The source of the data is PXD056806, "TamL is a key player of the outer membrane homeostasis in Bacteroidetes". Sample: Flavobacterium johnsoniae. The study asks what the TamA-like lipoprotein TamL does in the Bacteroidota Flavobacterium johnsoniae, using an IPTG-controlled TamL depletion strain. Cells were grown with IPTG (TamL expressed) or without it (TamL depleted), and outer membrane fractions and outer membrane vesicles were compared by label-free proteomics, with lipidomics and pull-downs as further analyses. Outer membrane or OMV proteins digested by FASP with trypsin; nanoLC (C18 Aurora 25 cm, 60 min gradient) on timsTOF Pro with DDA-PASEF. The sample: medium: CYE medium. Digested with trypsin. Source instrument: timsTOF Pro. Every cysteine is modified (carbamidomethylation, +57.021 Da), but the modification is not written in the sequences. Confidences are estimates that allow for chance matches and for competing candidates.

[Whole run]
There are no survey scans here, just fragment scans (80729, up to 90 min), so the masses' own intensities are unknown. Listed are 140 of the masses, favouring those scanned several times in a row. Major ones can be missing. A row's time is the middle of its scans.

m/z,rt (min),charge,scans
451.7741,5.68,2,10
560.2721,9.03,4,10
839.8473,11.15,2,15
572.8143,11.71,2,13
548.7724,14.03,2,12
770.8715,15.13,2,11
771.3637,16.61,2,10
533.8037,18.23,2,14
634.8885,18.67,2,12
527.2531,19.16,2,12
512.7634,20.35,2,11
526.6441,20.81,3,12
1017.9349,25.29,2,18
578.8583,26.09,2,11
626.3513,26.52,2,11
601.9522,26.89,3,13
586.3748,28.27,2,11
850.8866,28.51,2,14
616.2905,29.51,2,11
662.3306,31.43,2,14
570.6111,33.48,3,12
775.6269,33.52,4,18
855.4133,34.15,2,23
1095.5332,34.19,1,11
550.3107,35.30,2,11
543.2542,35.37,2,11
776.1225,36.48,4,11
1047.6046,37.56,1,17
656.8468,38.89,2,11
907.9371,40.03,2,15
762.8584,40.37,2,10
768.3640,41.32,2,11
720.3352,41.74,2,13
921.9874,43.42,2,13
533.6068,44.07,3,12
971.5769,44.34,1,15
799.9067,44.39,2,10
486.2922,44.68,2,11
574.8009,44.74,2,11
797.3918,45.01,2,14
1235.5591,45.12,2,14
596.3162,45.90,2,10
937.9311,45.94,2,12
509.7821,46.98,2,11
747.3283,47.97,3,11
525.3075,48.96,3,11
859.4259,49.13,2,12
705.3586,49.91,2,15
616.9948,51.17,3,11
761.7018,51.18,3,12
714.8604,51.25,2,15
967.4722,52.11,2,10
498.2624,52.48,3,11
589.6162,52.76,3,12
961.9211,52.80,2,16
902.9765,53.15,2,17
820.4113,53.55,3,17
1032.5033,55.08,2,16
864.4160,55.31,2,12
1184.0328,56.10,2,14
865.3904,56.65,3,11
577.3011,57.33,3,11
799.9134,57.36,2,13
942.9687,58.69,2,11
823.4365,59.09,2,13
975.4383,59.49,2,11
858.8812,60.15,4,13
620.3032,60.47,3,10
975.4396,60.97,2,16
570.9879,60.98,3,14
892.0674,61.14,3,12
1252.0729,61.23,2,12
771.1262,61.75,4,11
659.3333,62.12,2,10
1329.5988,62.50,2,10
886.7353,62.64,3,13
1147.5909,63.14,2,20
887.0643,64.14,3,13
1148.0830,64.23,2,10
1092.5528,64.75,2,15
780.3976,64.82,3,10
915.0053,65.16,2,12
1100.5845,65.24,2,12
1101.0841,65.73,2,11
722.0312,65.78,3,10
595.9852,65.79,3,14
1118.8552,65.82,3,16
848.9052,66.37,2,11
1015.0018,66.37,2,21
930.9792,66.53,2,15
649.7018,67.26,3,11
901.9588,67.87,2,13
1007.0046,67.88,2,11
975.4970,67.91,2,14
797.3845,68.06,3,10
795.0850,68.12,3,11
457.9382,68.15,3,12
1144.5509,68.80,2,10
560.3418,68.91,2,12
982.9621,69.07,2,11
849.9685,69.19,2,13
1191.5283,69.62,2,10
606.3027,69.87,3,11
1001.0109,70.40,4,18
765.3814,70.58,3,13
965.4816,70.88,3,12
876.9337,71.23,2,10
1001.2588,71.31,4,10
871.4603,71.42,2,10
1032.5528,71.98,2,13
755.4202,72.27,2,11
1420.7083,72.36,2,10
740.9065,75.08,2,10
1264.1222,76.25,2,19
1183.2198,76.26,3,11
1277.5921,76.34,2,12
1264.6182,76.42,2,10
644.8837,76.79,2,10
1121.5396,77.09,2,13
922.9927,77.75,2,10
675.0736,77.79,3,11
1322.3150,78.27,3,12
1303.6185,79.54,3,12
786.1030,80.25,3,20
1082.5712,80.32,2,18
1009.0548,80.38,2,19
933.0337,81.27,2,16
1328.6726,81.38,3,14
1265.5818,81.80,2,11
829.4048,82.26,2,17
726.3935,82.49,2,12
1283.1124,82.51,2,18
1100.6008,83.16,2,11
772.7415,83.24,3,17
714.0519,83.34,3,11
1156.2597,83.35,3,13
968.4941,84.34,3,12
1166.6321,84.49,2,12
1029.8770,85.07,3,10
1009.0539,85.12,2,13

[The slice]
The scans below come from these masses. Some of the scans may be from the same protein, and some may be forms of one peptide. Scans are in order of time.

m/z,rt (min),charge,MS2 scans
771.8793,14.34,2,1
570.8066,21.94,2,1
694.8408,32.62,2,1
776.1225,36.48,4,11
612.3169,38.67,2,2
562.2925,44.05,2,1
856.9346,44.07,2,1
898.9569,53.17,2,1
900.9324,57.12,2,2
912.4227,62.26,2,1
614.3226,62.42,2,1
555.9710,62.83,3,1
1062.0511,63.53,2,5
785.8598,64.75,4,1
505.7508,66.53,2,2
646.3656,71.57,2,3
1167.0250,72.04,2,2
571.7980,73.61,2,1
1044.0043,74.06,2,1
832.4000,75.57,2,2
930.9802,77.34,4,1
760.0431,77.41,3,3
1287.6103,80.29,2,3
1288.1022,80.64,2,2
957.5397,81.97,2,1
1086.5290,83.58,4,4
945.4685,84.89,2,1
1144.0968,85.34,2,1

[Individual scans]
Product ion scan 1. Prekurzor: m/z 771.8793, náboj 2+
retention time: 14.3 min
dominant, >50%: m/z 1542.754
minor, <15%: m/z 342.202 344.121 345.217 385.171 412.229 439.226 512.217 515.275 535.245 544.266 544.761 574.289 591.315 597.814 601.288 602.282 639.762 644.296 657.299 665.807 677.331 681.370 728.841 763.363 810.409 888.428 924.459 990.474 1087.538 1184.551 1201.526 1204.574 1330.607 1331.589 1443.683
Suggested sequence: VIENYNEKNTYR (confident)
Protein: beta-N-acetylhexosaminidase (Fjoh_4808, A5FAG5)
Annotated peaks: y3 (439.23) | y5 (681.37) | y6 (810.41) | y7 (924.46) | y8 (1087.54) | y8(2+) (544.27) | y9(2+) (601.29) | y10 (1330.61) | y10(2+) (665.81) | y11 (1443.68) | b3 (342.20) | b8 (990.47) | y9-17 (1184.55) | y10-17(2+) (657.30) | b5-17 (602.28) | precursor-17(2+) (763.36) | precursor (1542.75)

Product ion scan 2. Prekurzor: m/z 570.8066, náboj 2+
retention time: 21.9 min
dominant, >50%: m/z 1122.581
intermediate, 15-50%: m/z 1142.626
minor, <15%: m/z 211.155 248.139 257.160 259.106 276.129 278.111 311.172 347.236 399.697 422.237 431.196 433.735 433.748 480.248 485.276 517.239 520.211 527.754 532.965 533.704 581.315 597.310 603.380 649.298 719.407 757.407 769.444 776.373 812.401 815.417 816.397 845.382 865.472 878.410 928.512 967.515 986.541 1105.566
Suggested sequence: QFFDKQTVK (probable)
Protein: beta-N-acetylhexosaminidase (Fjoh_4808, A5FAG5)
Annotated peaks: y3 (347.24) | y5 (603.38) | y7 (865.47) | b2 (276.13) | b2-17 (259.11) | b4-18 (520.21) | b5-17 (649.30) | b6-18 (776.37) | b7-17 (878.41) | a2 (248.14)

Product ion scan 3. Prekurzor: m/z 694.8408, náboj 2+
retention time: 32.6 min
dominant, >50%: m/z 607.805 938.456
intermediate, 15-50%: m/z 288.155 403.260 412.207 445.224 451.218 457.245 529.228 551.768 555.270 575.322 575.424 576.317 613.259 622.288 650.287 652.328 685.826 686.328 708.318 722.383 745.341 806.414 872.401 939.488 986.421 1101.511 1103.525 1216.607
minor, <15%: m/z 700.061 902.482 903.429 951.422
Suggested sequence: SSLYDTFGDKQK (confident)
Protein: Transcriptional regulator, TetR family (SAMN05444388_102500, A0A1M5JFN7)
Annotated peaks: y6 (722.38) | y8 (938.46) | y9 (1101.51) | y10(2+) (607.81) | b3 (288.16) | b4 (451.22) | precursor-18(2+) (685.83) | precursor-17(2+) (686.33)

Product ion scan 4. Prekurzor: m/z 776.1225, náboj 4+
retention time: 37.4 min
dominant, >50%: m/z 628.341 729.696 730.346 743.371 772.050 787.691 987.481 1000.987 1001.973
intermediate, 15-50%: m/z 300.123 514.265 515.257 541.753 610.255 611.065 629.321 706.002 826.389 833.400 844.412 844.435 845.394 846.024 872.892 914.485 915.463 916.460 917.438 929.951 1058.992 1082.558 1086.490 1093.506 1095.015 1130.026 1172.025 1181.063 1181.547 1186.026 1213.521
Suggested sequence: not identified

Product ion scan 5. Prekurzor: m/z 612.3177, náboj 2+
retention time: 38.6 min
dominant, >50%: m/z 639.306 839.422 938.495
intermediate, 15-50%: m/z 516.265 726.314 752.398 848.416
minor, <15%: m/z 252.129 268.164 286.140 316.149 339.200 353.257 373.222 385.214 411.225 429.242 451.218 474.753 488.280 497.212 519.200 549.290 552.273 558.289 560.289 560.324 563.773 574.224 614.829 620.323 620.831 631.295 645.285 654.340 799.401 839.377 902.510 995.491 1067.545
Suggested sequence: GVEVSLSYQNK (confident)
Protein: SusC-like TonB-dependent receptor (Fjoh_0782, A5FLW0)
Annotated peaks: y4 (552.27) | y5 (639.31) | y6 (752.40) | y7 (839.42) | y8 (938.50) | y9 (1067.55) | b3 (286.14) | b4 (385.21) | b7-18 (654.34) | EVS internal (316.15) | SLSY internal (451.22)

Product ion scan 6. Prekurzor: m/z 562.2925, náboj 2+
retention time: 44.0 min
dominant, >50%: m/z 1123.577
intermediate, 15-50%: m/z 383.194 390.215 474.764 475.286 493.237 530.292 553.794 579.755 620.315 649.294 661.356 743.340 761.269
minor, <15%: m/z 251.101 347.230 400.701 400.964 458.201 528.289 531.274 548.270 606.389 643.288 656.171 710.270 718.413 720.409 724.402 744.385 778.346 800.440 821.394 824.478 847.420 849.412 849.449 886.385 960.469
Suggested sequence: (pyro)-QFFDKQTVK (probable)
Protein: beta-N-acetylhexosaminidase (Fjoh_4808, A5FAG5)
Annotated peaks: y3 (347.23) | y4 (475.29) | y6 (718.41) | b5 (649.29) | precursor (1123.58)

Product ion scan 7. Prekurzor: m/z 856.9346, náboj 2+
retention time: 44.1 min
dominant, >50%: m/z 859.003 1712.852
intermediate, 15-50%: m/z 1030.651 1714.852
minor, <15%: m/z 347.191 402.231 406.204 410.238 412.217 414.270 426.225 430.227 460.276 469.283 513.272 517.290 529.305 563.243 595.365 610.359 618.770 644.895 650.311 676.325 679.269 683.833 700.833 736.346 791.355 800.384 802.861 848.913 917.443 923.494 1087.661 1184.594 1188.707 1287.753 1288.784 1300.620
Suggested sequence: IGAATDFDGNYKIEAK (probable)
Protein: SusC-like TonB-dependent receptor (Fjoh_0782, A5FLW0)
Annotated peaks: y3 (347.19) | y4 (460.28) | y10 (1184.59) | y11(2+) (650.31) | y12(2+) (700.83) | y13(2+) (736.35) | y15(2+) (800.38) | b7 (676.33) | b8 (791.36) | b13(2+) (683.83) | b12-17(2+) (618.77) | precursor (1712.85)

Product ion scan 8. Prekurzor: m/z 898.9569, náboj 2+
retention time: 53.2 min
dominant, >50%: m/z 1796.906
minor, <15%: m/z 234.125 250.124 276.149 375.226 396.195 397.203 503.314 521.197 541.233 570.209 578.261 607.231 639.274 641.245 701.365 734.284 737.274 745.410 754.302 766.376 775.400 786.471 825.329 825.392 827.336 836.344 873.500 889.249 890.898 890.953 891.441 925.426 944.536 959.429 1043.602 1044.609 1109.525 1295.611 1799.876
Suggested sequence: TFFNEDVASPSVKVEK (confident)
Protein: beta-N-acetylhexosaminidase (Fjoh_4808, A5FAG5)
Annotated peaks: y3 (375.23) | y4 (503.31) | y7 (786.47) | y8 (873.50) | y9 (944.54) | y10 (1043.60) | y13(2+) (701.37) | b3 (396.20) | b5 (639.27) | b6 (754.30) | y14-17(2+) (766.38) | b6-17 (737.27) | b7-17 (836.34) | precursor (1796.91) | y10+i (1044.61)

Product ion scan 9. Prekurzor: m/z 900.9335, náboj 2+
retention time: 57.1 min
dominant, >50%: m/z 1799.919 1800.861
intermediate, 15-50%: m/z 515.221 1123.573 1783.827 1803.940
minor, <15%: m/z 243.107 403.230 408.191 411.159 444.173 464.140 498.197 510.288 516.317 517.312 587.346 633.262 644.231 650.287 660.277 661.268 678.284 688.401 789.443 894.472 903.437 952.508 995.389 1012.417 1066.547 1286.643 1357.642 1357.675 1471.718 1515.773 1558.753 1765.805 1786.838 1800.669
Suggested sequence: NQSNAYGNYTTAILDR (confident)
Protein: SusC-like TonB-dependent receptor (Fjoh_0782, A5FLW0)
Annotated peaks: y3 (403.23) | y4 (516.32) | y5 (587.35) | y6 (688.40) | y7 (789.44) | y8 (952.51) | y9 (1066.55) | y10 (1123.57) | y11 (1286.64) | y12 (1357.68) | y13 (1471.72) | y14 (1558.75) | b2 (243.11) | b5 (515.22) | b6 (678.28) | b9 (1012.42) | b5-17 (498.20) | b6-18 (660.28) | b6-17 (661.27) | b9-17 (995.39) | a6 (650.29) | precursor (1800.86)

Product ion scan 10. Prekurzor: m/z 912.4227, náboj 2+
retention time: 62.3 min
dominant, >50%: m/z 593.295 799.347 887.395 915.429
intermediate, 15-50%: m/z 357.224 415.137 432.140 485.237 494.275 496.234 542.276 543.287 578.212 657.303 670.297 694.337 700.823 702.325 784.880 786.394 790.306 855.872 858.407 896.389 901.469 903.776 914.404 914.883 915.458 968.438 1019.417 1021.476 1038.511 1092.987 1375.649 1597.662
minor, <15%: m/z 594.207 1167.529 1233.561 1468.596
Suggested sequence: LIEGEDFYYTPEGYK (confident)
Protein: Uncharacterized protein (Fjoh_1910, A5FIN5)
Annotated peaks: y4 (496.23) | y5 (593.30) | y6 (694.34) | y9 (1167.53) | y12 (1468.60) | y13 (1597.66) | y13(2+) (799.35) | y14(2+) (855.87) | b5 (542.28) | b6 (657.30)

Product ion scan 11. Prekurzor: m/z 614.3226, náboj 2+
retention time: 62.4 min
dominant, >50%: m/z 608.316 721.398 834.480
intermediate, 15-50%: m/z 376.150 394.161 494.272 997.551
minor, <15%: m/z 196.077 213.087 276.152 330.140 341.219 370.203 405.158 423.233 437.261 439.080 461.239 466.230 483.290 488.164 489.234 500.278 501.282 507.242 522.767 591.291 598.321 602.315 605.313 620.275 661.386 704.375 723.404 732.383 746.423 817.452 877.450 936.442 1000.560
Suggested sequence: ETYLLNATFR (confident)
Protein: SusC-like TonB-dependent receptor (Fjoh_0782, A5FLW0)
Annotated peaks: y3 (423.23) | y4 (494.27) | y5 (608.32) | y6 (721.40) | y7 (834.48) | y8 (997.55) | b3 (394.16) | b4 (507.24) | y5-17 (591.29) | y6-17 (704.38) | y7-17 (817.45) | b2-18 (213.09) | b3-18 (376.15) | b4-18 (489.23) | b5-18 (602.32) | precursor-18(2+) (605.31) | LLN internal (341.22)

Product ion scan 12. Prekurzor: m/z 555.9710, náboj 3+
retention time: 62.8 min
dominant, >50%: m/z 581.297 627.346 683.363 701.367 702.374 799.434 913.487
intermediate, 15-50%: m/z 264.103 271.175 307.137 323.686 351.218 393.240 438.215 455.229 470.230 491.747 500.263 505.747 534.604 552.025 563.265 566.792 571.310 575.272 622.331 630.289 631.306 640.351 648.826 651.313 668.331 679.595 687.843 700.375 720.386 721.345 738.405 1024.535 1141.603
Suggested sequence: LNNALNLNVDFYKK (likely)
Protein: SusC-like TonB-dependent receptor (Fjoh_0782, A5FLW0), if the peptide is right
Annotated peaks: y5 (700.38) | y6 (799.43) | y7 (913.49) | y10(2+) (627.35) | b6 (640.35) | b6-18 (622.33)

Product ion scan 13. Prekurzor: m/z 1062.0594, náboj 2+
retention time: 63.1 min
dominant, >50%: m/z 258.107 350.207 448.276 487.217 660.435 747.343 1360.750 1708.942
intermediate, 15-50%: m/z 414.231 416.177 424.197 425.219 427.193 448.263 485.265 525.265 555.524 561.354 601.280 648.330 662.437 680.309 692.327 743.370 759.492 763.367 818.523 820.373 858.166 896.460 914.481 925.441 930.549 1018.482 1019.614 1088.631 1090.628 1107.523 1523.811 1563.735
Suggested sequence: DAASAAIYGSQASNGVVLVTTK (confident)
Protein: SusC-like TonB-dependent receptor (Fjoh_0782, A5FLW0)
Annotated peaks: y4 (448.28) | y5 (561.35) | y6 (660.44) | y7 (759.49) | y9 (930.55) | y11 (1088.63) | y14 (1360.75) | y15 (1523.81) | b3 (258.11) | b5 (416.18) | b6 (487.22) | b8 (763.37) | b9 (820.37)

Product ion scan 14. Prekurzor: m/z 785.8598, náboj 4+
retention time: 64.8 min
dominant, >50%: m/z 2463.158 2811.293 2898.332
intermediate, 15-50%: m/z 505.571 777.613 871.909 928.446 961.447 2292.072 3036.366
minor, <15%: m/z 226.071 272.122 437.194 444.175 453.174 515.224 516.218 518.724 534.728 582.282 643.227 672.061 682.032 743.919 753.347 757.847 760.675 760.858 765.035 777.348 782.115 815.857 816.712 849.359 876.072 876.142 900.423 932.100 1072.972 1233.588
Relative to scan 9, the neutral mass is about 1339.56 Da heavier. The peaks in common include scan 9's b5. Shifted by that mass: scan 9's y10 to 2463.16 (y22 here), y13 to 2811.29 (y25 here), y14 to 2898.33 (y26 here).
Suggested sequence: NQSNAYGNYTTAILDRWHGEGSSNTMPR (probable)
Protein: SusC-like TonB-dependent receptor (Fjoh_0782, A5FLW0)
Annotated peaks: y13(2+) (757.85) | y13(3+) (505.57) | y15(2+) (871.91) | y16(2+) (928.45) | y22 (2463.16) | y23(3+) (876.07) | y25 (2811.29) | y26 (2898.33) | b4 (444.18) | b5 (515.22) | b8 (849.36) | b20 (2292.07)

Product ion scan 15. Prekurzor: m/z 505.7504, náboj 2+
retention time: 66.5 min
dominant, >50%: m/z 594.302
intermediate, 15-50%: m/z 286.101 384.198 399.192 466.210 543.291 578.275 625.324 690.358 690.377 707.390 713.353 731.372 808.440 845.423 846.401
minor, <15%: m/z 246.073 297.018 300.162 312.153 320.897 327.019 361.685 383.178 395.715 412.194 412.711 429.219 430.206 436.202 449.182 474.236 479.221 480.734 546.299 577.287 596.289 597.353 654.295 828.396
Suggested sequence: DSTIKWNF (confident)
Protein: Cytochrome C oxidase subunit IV (SAMN05444388_101253, A0A1M5G4Y5)
Annotated peaks: y3 (466.21) | y4 (594.30) | y5 (707.39) | y6 (808.44) | b6 (731.37) | b7 (845.42) | y3-17 (449.18) | y4-17 (577.29) | y5-17 (690.36) | y6-18(2+) (395.72) | b3-18 (286.10) | b4-18 (399.19) | b6-18 (713.35) | b7-17 (828.40)

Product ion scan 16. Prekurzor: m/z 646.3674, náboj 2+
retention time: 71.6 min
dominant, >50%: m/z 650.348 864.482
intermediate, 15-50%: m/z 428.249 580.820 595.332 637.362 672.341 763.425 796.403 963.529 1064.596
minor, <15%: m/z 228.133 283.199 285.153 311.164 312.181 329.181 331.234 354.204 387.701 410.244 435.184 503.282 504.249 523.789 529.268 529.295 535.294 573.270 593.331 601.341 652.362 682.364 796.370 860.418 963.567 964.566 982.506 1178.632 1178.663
Suggested sequence: INTVTLGFDLAK (confident)
Protein: SusC-like TonB-dependent receptor (Fjoh_0782, A5FLW0)
Annotated peaks: y3 (331.23) | y5 (593.33) | y6 (650.35) | y7 (763.43) | y8 (864.48) | y10 (1064.60) | y11 (1178.63) | b2 (228.13) | b3 (329.18) | b4 (428.25) | b5 (529.30) | y10-18(2+) (523.79) | y11-18(2+) (580.82) | b4-18 (410.24) | b7-17 (682.36) | precursor-18(2+) (637.36)

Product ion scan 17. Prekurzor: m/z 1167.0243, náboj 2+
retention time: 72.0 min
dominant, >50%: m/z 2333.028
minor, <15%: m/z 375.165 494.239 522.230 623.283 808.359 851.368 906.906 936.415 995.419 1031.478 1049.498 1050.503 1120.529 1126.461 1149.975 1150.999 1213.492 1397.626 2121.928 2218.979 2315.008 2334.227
Suggested sequence: NPYFTNAQIASMGSGTNWMDK (confident)
Protein: SusC-like TonB-dependent receptor (Fjoh_0782, A5FLW0)
Annotated peaks: y7 (851.37) | y9 (995.42) | y10 (1126.46) | y11 (1213.49) | y19 (2121.93) | y20 (2218.98) | b3 (375.17) | b4 (522.23) | b5 (623.28) | b7 (808.36) | b8 (936.42) | b9 (1049.50) | b10 (1120.53) | a4 (494.24) | precursor (2333.03)

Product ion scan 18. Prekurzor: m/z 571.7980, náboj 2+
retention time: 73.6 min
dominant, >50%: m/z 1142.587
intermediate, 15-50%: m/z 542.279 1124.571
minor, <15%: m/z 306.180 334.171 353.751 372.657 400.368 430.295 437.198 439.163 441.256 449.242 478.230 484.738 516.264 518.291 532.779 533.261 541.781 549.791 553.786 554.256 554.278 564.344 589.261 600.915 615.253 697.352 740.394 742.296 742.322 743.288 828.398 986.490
Suggested sequence: unidentified

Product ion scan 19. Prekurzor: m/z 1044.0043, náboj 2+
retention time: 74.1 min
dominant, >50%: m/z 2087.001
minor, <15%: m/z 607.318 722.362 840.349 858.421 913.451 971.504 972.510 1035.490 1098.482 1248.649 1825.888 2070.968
Suggested sequence: NFTQFSDLYIHNGDFLR (probable)
Protein: SusC-like TonB-dependent receptor (Fjoh_0782, A5FLW0)
Annotated peaks: y5 (607.32) | y7 (858.42) | y8 (971.50) | y15 (1825.89) | y15(2+) (913.45) | b7 (840.35) | b9-18 (1098.48) | precursor-17(2+) (1035.49) | precursor (2087.00) | y8+i (972.51)

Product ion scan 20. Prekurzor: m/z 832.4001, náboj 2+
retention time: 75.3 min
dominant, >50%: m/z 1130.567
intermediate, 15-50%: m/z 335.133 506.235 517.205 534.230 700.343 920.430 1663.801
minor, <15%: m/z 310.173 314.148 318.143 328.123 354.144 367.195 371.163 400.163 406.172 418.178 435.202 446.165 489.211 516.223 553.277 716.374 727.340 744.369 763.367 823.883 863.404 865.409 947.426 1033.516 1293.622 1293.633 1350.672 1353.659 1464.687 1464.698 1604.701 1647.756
Suggested sequence: AQNGYPLGYFWGYK (confident)
Protein: SusC-like TonB-dependent receptor (Fjoh_0782, A5FLW0)
Annotated peaks: y2 (310.17) | y3 (367.20) | y4 (553.28) | y5 (700.34) | y6 (863.40) | y7 (920.43) | y8 (1033.52) | y9 (1130.57) | y10 (1293.63) | y12 (1464.70) | b3 (314.15) | b4 (371.16) | b5 (534.23) | b7 (744.37) | b4-17 (354.14) | b5-18 (516.22) | b5-17 (517.21) | b7-17 (727.34) | b9-17 (947.43) | a5 (506.24) | a7 (716.37) | precursor-17(2+) (823.88) | precursor (1663.80) | GYP internal (318.14) | NGY internal (335.13)

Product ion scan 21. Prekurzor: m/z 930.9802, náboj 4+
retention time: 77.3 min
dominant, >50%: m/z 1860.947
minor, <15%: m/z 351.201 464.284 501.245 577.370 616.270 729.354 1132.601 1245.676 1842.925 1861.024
Suggested sequence: LYKDVLTFGQNLSFAYINKNGIGVGNQYNNSLR (possible)
Protein: SusC-like TonB-dependent receptor (Fjoh_0782, A5FLW0), if the peptide is right
Annotated peaks: b16 (1860.95) | b16-18 (1842.93)

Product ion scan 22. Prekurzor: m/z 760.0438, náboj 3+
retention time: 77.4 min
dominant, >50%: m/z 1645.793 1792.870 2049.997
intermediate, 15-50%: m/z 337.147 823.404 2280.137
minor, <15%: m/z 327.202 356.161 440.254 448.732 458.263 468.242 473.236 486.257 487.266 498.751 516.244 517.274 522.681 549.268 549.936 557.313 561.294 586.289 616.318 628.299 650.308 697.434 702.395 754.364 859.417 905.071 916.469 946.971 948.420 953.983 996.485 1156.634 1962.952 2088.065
Suggested sequence: EVSGLFPFEYIHVAGDEVNR (probable)
Protein: beta-N-acetylhexosaminidase (Fjoh_4808, A5FAG5)
Annotated peaks: y4 (517.27) | y8 (859.42) | y9 (996.49) | y9(2+) (498.75) | y14 (1645.79) | y14(2+) (823.40) | y15 (1792.87) | y17 (1962.95) | y18 (2050.00) | b5 (486.26) | y11-17(2+) (628.30) | b5-18 (468.24) | a5 (458.26) | precursor-17(3+) (754.36)

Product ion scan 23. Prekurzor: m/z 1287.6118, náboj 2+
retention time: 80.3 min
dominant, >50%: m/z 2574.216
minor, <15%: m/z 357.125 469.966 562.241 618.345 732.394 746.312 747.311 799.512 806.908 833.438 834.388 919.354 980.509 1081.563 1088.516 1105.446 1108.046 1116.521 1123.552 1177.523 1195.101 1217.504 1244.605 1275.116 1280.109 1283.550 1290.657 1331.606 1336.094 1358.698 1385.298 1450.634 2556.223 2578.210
Suggested sequence: TDIACANGDWILYTFTNPVTSSK (probable)
Protein: beta-N-acetylhexosaminidase (Fjoh_4808, A5FAG5)
Annotated peaks: y6 (618.35) | y7 (732.39) | y8 (833.44) | y9 (980.51) | y10 (1081.56) | y11 (1244.61) | b7 (746.31) | b11 (1217.50) | precursor (2574.22)

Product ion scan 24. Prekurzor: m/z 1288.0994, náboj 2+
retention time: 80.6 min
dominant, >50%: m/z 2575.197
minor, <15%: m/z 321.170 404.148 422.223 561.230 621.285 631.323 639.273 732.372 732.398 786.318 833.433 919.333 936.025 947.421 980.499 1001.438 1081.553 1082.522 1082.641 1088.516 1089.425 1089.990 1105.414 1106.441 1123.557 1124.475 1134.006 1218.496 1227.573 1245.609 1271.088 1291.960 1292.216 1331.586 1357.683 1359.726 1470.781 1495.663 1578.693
Against scan 23, this peptide measures about 0.98 Da heavier. Recurring here: that scan's y7, y8, y9 and y10. Shifted by that mass: that scan's b11 to 1218.50.
Suggested sequence: TDIACAN(deam)GDWILYTFTNPVTSSK (probable)
Protein: beta-N-acetylhexosaminidase (Fjoh_4808, A5FAG5)
Annotated peaks: y3 (321.17) | y4 (422.22) | y7 (732.40) | y8 (833.43) | y9 (980.50) | y10 (1081.55) | y12 (1357.68) | y13 (1470.78) | b5 (561.23) | b9 (919.33) | b10 (1105.41) | b11 (1218.50) | b12 (1331.59) | y11-17 (1227.57) | b8-18 (786.32) | b14-17 (1578.69) | precursor (2575.20)

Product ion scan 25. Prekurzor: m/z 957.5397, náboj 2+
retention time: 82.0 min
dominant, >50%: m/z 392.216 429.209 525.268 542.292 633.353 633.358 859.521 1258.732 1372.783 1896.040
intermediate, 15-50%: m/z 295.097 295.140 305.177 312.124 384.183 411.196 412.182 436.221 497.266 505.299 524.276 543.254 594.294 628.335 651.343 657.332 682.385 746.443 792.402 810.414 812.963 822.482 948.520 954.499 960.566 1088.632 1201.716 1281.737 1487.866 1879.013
Suggested sequence: SANGVLNGLQTLLQISSAK (confident)
Protein: beta-N-acetylhexosaminidase (Fjoh_4808, A5FAG5)
Annotated peaks: y3 (305.18) | y4 (392.22) | y5 (505.30) | y6 (633.36) | y7 (746.44) | y8 (859.52) | y9 (960.57) | y10 (1088.63) | y11 (1201.72) | y12 (1258.73) | y13 (1372.78) | b5 (429.21) | b6 (542.29) | b10 (954.50) | y16-17(2+) (812.96) | b5-18 (411.20) | b5-17 (412.18) | b6-18 (524.28) | b6-17 (525.27) | precursor-18(2+) (948.52)

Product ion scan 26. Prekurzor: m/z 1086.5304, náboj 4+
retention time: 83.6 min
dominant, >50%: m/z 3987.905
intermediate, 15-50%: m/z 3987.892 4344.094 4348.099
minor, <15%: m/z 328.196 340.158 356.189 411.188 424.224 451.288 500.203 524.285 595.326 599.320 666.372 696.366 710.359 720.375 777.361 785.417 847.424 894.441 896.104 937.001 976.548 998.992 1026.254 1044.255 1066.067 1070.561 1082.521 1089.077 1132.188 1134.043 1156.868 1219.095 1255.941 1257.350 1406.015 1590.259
Suggested sequence: no peptide assigned

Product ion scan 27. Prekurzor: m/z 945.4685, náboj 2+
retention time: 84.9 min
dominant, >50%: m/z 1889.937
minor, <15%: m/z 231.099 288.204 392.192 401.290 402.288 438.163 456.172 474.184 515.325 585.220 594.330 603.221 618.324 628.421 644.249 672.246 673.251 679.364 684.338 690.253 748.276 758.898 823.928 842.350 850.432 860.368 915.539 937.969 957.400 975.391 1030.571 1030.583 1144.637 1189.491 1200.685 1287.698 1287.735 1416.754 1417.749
Suggested sequence: no peptide assigned

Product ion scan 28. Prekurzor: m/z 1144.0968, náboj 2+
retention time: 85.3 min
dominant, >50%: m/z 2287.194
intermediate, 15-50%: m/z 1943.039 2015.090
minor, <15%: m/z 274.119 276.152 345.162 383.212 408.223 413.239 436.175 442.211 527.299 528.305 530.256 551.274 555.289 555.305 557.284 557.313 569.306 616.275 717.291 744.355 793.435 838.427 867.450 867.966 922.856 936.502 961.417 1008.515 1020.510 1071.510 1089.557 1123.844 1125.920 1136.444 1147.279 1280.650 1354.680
Suggested sequence: ICAPIPWVAPFIEGGIGASFGK (probable)
Protein: Outer membrane protein beta-barrel domain-containing protein (Fjoh_1745, A5FJ38)
Annotated peaks: y9 (793.44) | y19 (1943.04) | b2 (274.12) | b3 (345.16) | b4 (442.21) | b5 (555.29) | b7 (838.43) | b9 (1008.52) | a5 (527.30) | precursor (2287.19)

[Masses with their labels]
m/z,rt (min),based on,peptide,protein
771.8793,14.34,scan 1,VIENYNEKNTYR,beta-N-acetylhexosaminidase (A5FAG5)
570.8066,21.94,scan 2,QFFDKQTVK,beta-N-acetylhexosaminidase (A5FAG5)
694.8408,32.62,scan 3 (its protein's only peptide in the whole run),SSLYDTFGDKQK,"Transcriptional regulator, TetR family (A0A1M5JFN7) (rests on one peptide)"
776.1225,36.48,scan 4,unknown,-
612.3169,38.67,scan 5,GVEVSLSYQNK,SusC-like TonB-dependent receptor (A5FLW0)
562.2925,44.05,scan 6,(pyro)-QFFDKQTVK,beta-N-acetylhexosaminidase (A5FAG5)
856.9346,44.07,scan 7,IGAATDFDGNYKIEAK,SusC-like TonB-dependent receptor (A5FLW0)
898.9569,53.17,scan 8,TFFNEDVASPSVKVEK,beta-N-acetylhexosaminidase (A5FAG5)
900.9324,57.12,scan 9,NQSNAYGNYTTAILDR,SusC-like TonB-dependent receptor (A5FLW0)
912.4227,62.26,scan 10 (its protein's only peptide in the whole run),LIEGEDFYYTPEGYK,Uncharacterized protein (A5FIN5) (rests on one peptide)
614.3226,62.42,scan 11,ETYLLNATFR,SusC-like TonB-dependent receptor (A5FLW0)
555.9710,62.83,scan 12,LNNALNLNVDFYKK (uncertain),"SusC-like TonB-dependent receptor (A5FLW0), if the peptide is right"
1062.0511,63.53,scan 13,DAASAAIYGSQASNGVVLVTTK,SusC-like TonB-dependent receptor (A5FLW0)
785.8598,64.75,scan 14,NQSNAYGNYTTAILDRWHGEGSSNTMPR,SusC-like TonB-dependent receptor (A5FLW0)
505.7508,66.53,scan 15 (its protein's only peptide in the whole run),DSTIKWNF,Cytochrome C oxidase subunit IV (A0A1M5G4Y5) (rests on one peptide)
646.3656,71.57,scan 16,INTVTLGFDLAK,SusC-like TonB-dependent receptor (A5FLW0)
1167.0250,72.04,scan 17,NPYFTNAQIASMGSGTNWMDK,SusC-like TonB-dependent receptor (A5FLW0)
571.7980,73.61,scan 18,unknown,-
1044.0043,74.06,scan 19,NFTQFSDLYIHNGDFLR,SusC-like TonB-dependent receptor (A5FLW0)
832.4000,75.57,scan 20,AQNGYPLGYFWGYK,SusC-like TonB-dependent receptor (A5FLW0)
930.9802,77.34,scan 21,LYKDVLTFGQNLSFAYINKNGIGVGNQYNNSLR (uncertain),"SusC-like TonB-dependent receptor (A5FLW0), if the peptide is right"
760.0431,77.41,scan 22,EVSGLFPFEYIHVAGDEVNR,beta-N-acetylhexosaminidase (A5FAG5)
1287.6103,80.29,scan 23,TDIACANGDWILYTFTNPVTSSK,beta-N-acetylhexosaminidase (A5FAG5)
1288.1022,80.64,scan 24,TDIACAN(deam)GDWILYTFTNPVTSSK,beta-N-acetylhexosaminidase (A5FAG5)
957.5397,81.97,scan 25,SANGVLNGLQTLLQISSAK,beta-N-acetylhexosaminidase (A5FAG5)
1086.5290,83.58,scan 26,unknown,-
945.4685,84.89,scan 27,unknown,-
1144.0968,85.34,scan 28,ICAPIPWVAPFIEGGIGASFGK,Outer membrane protein beta-barrel domain-containing protein (A5FJ38)

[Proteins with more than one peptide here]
- Scans 1, 2, 6, 8, 22, 23, 24 and 25: 6 peptides of beta-N-acetylhexosaminidase (Fjoh_4808, A5FAG5). These scans cover residues 115-133, 163-171, 308-327, 580-595, 671-682 and 739-761 of its 834 residues.
- Scans 5, 7, 9, 11, 13, 14, 16, 17, 19 and 20: 10 peptides of SusC-like TonB-dependent receptor (Fjoh_0782, A5FLW0). These scans cover residues 62-77, 216-237, 284-304, 591-600, 754-764, 810-823, 913-940 and 947-975 of its 1043 residues. Scans 12 and 21 may belong here too.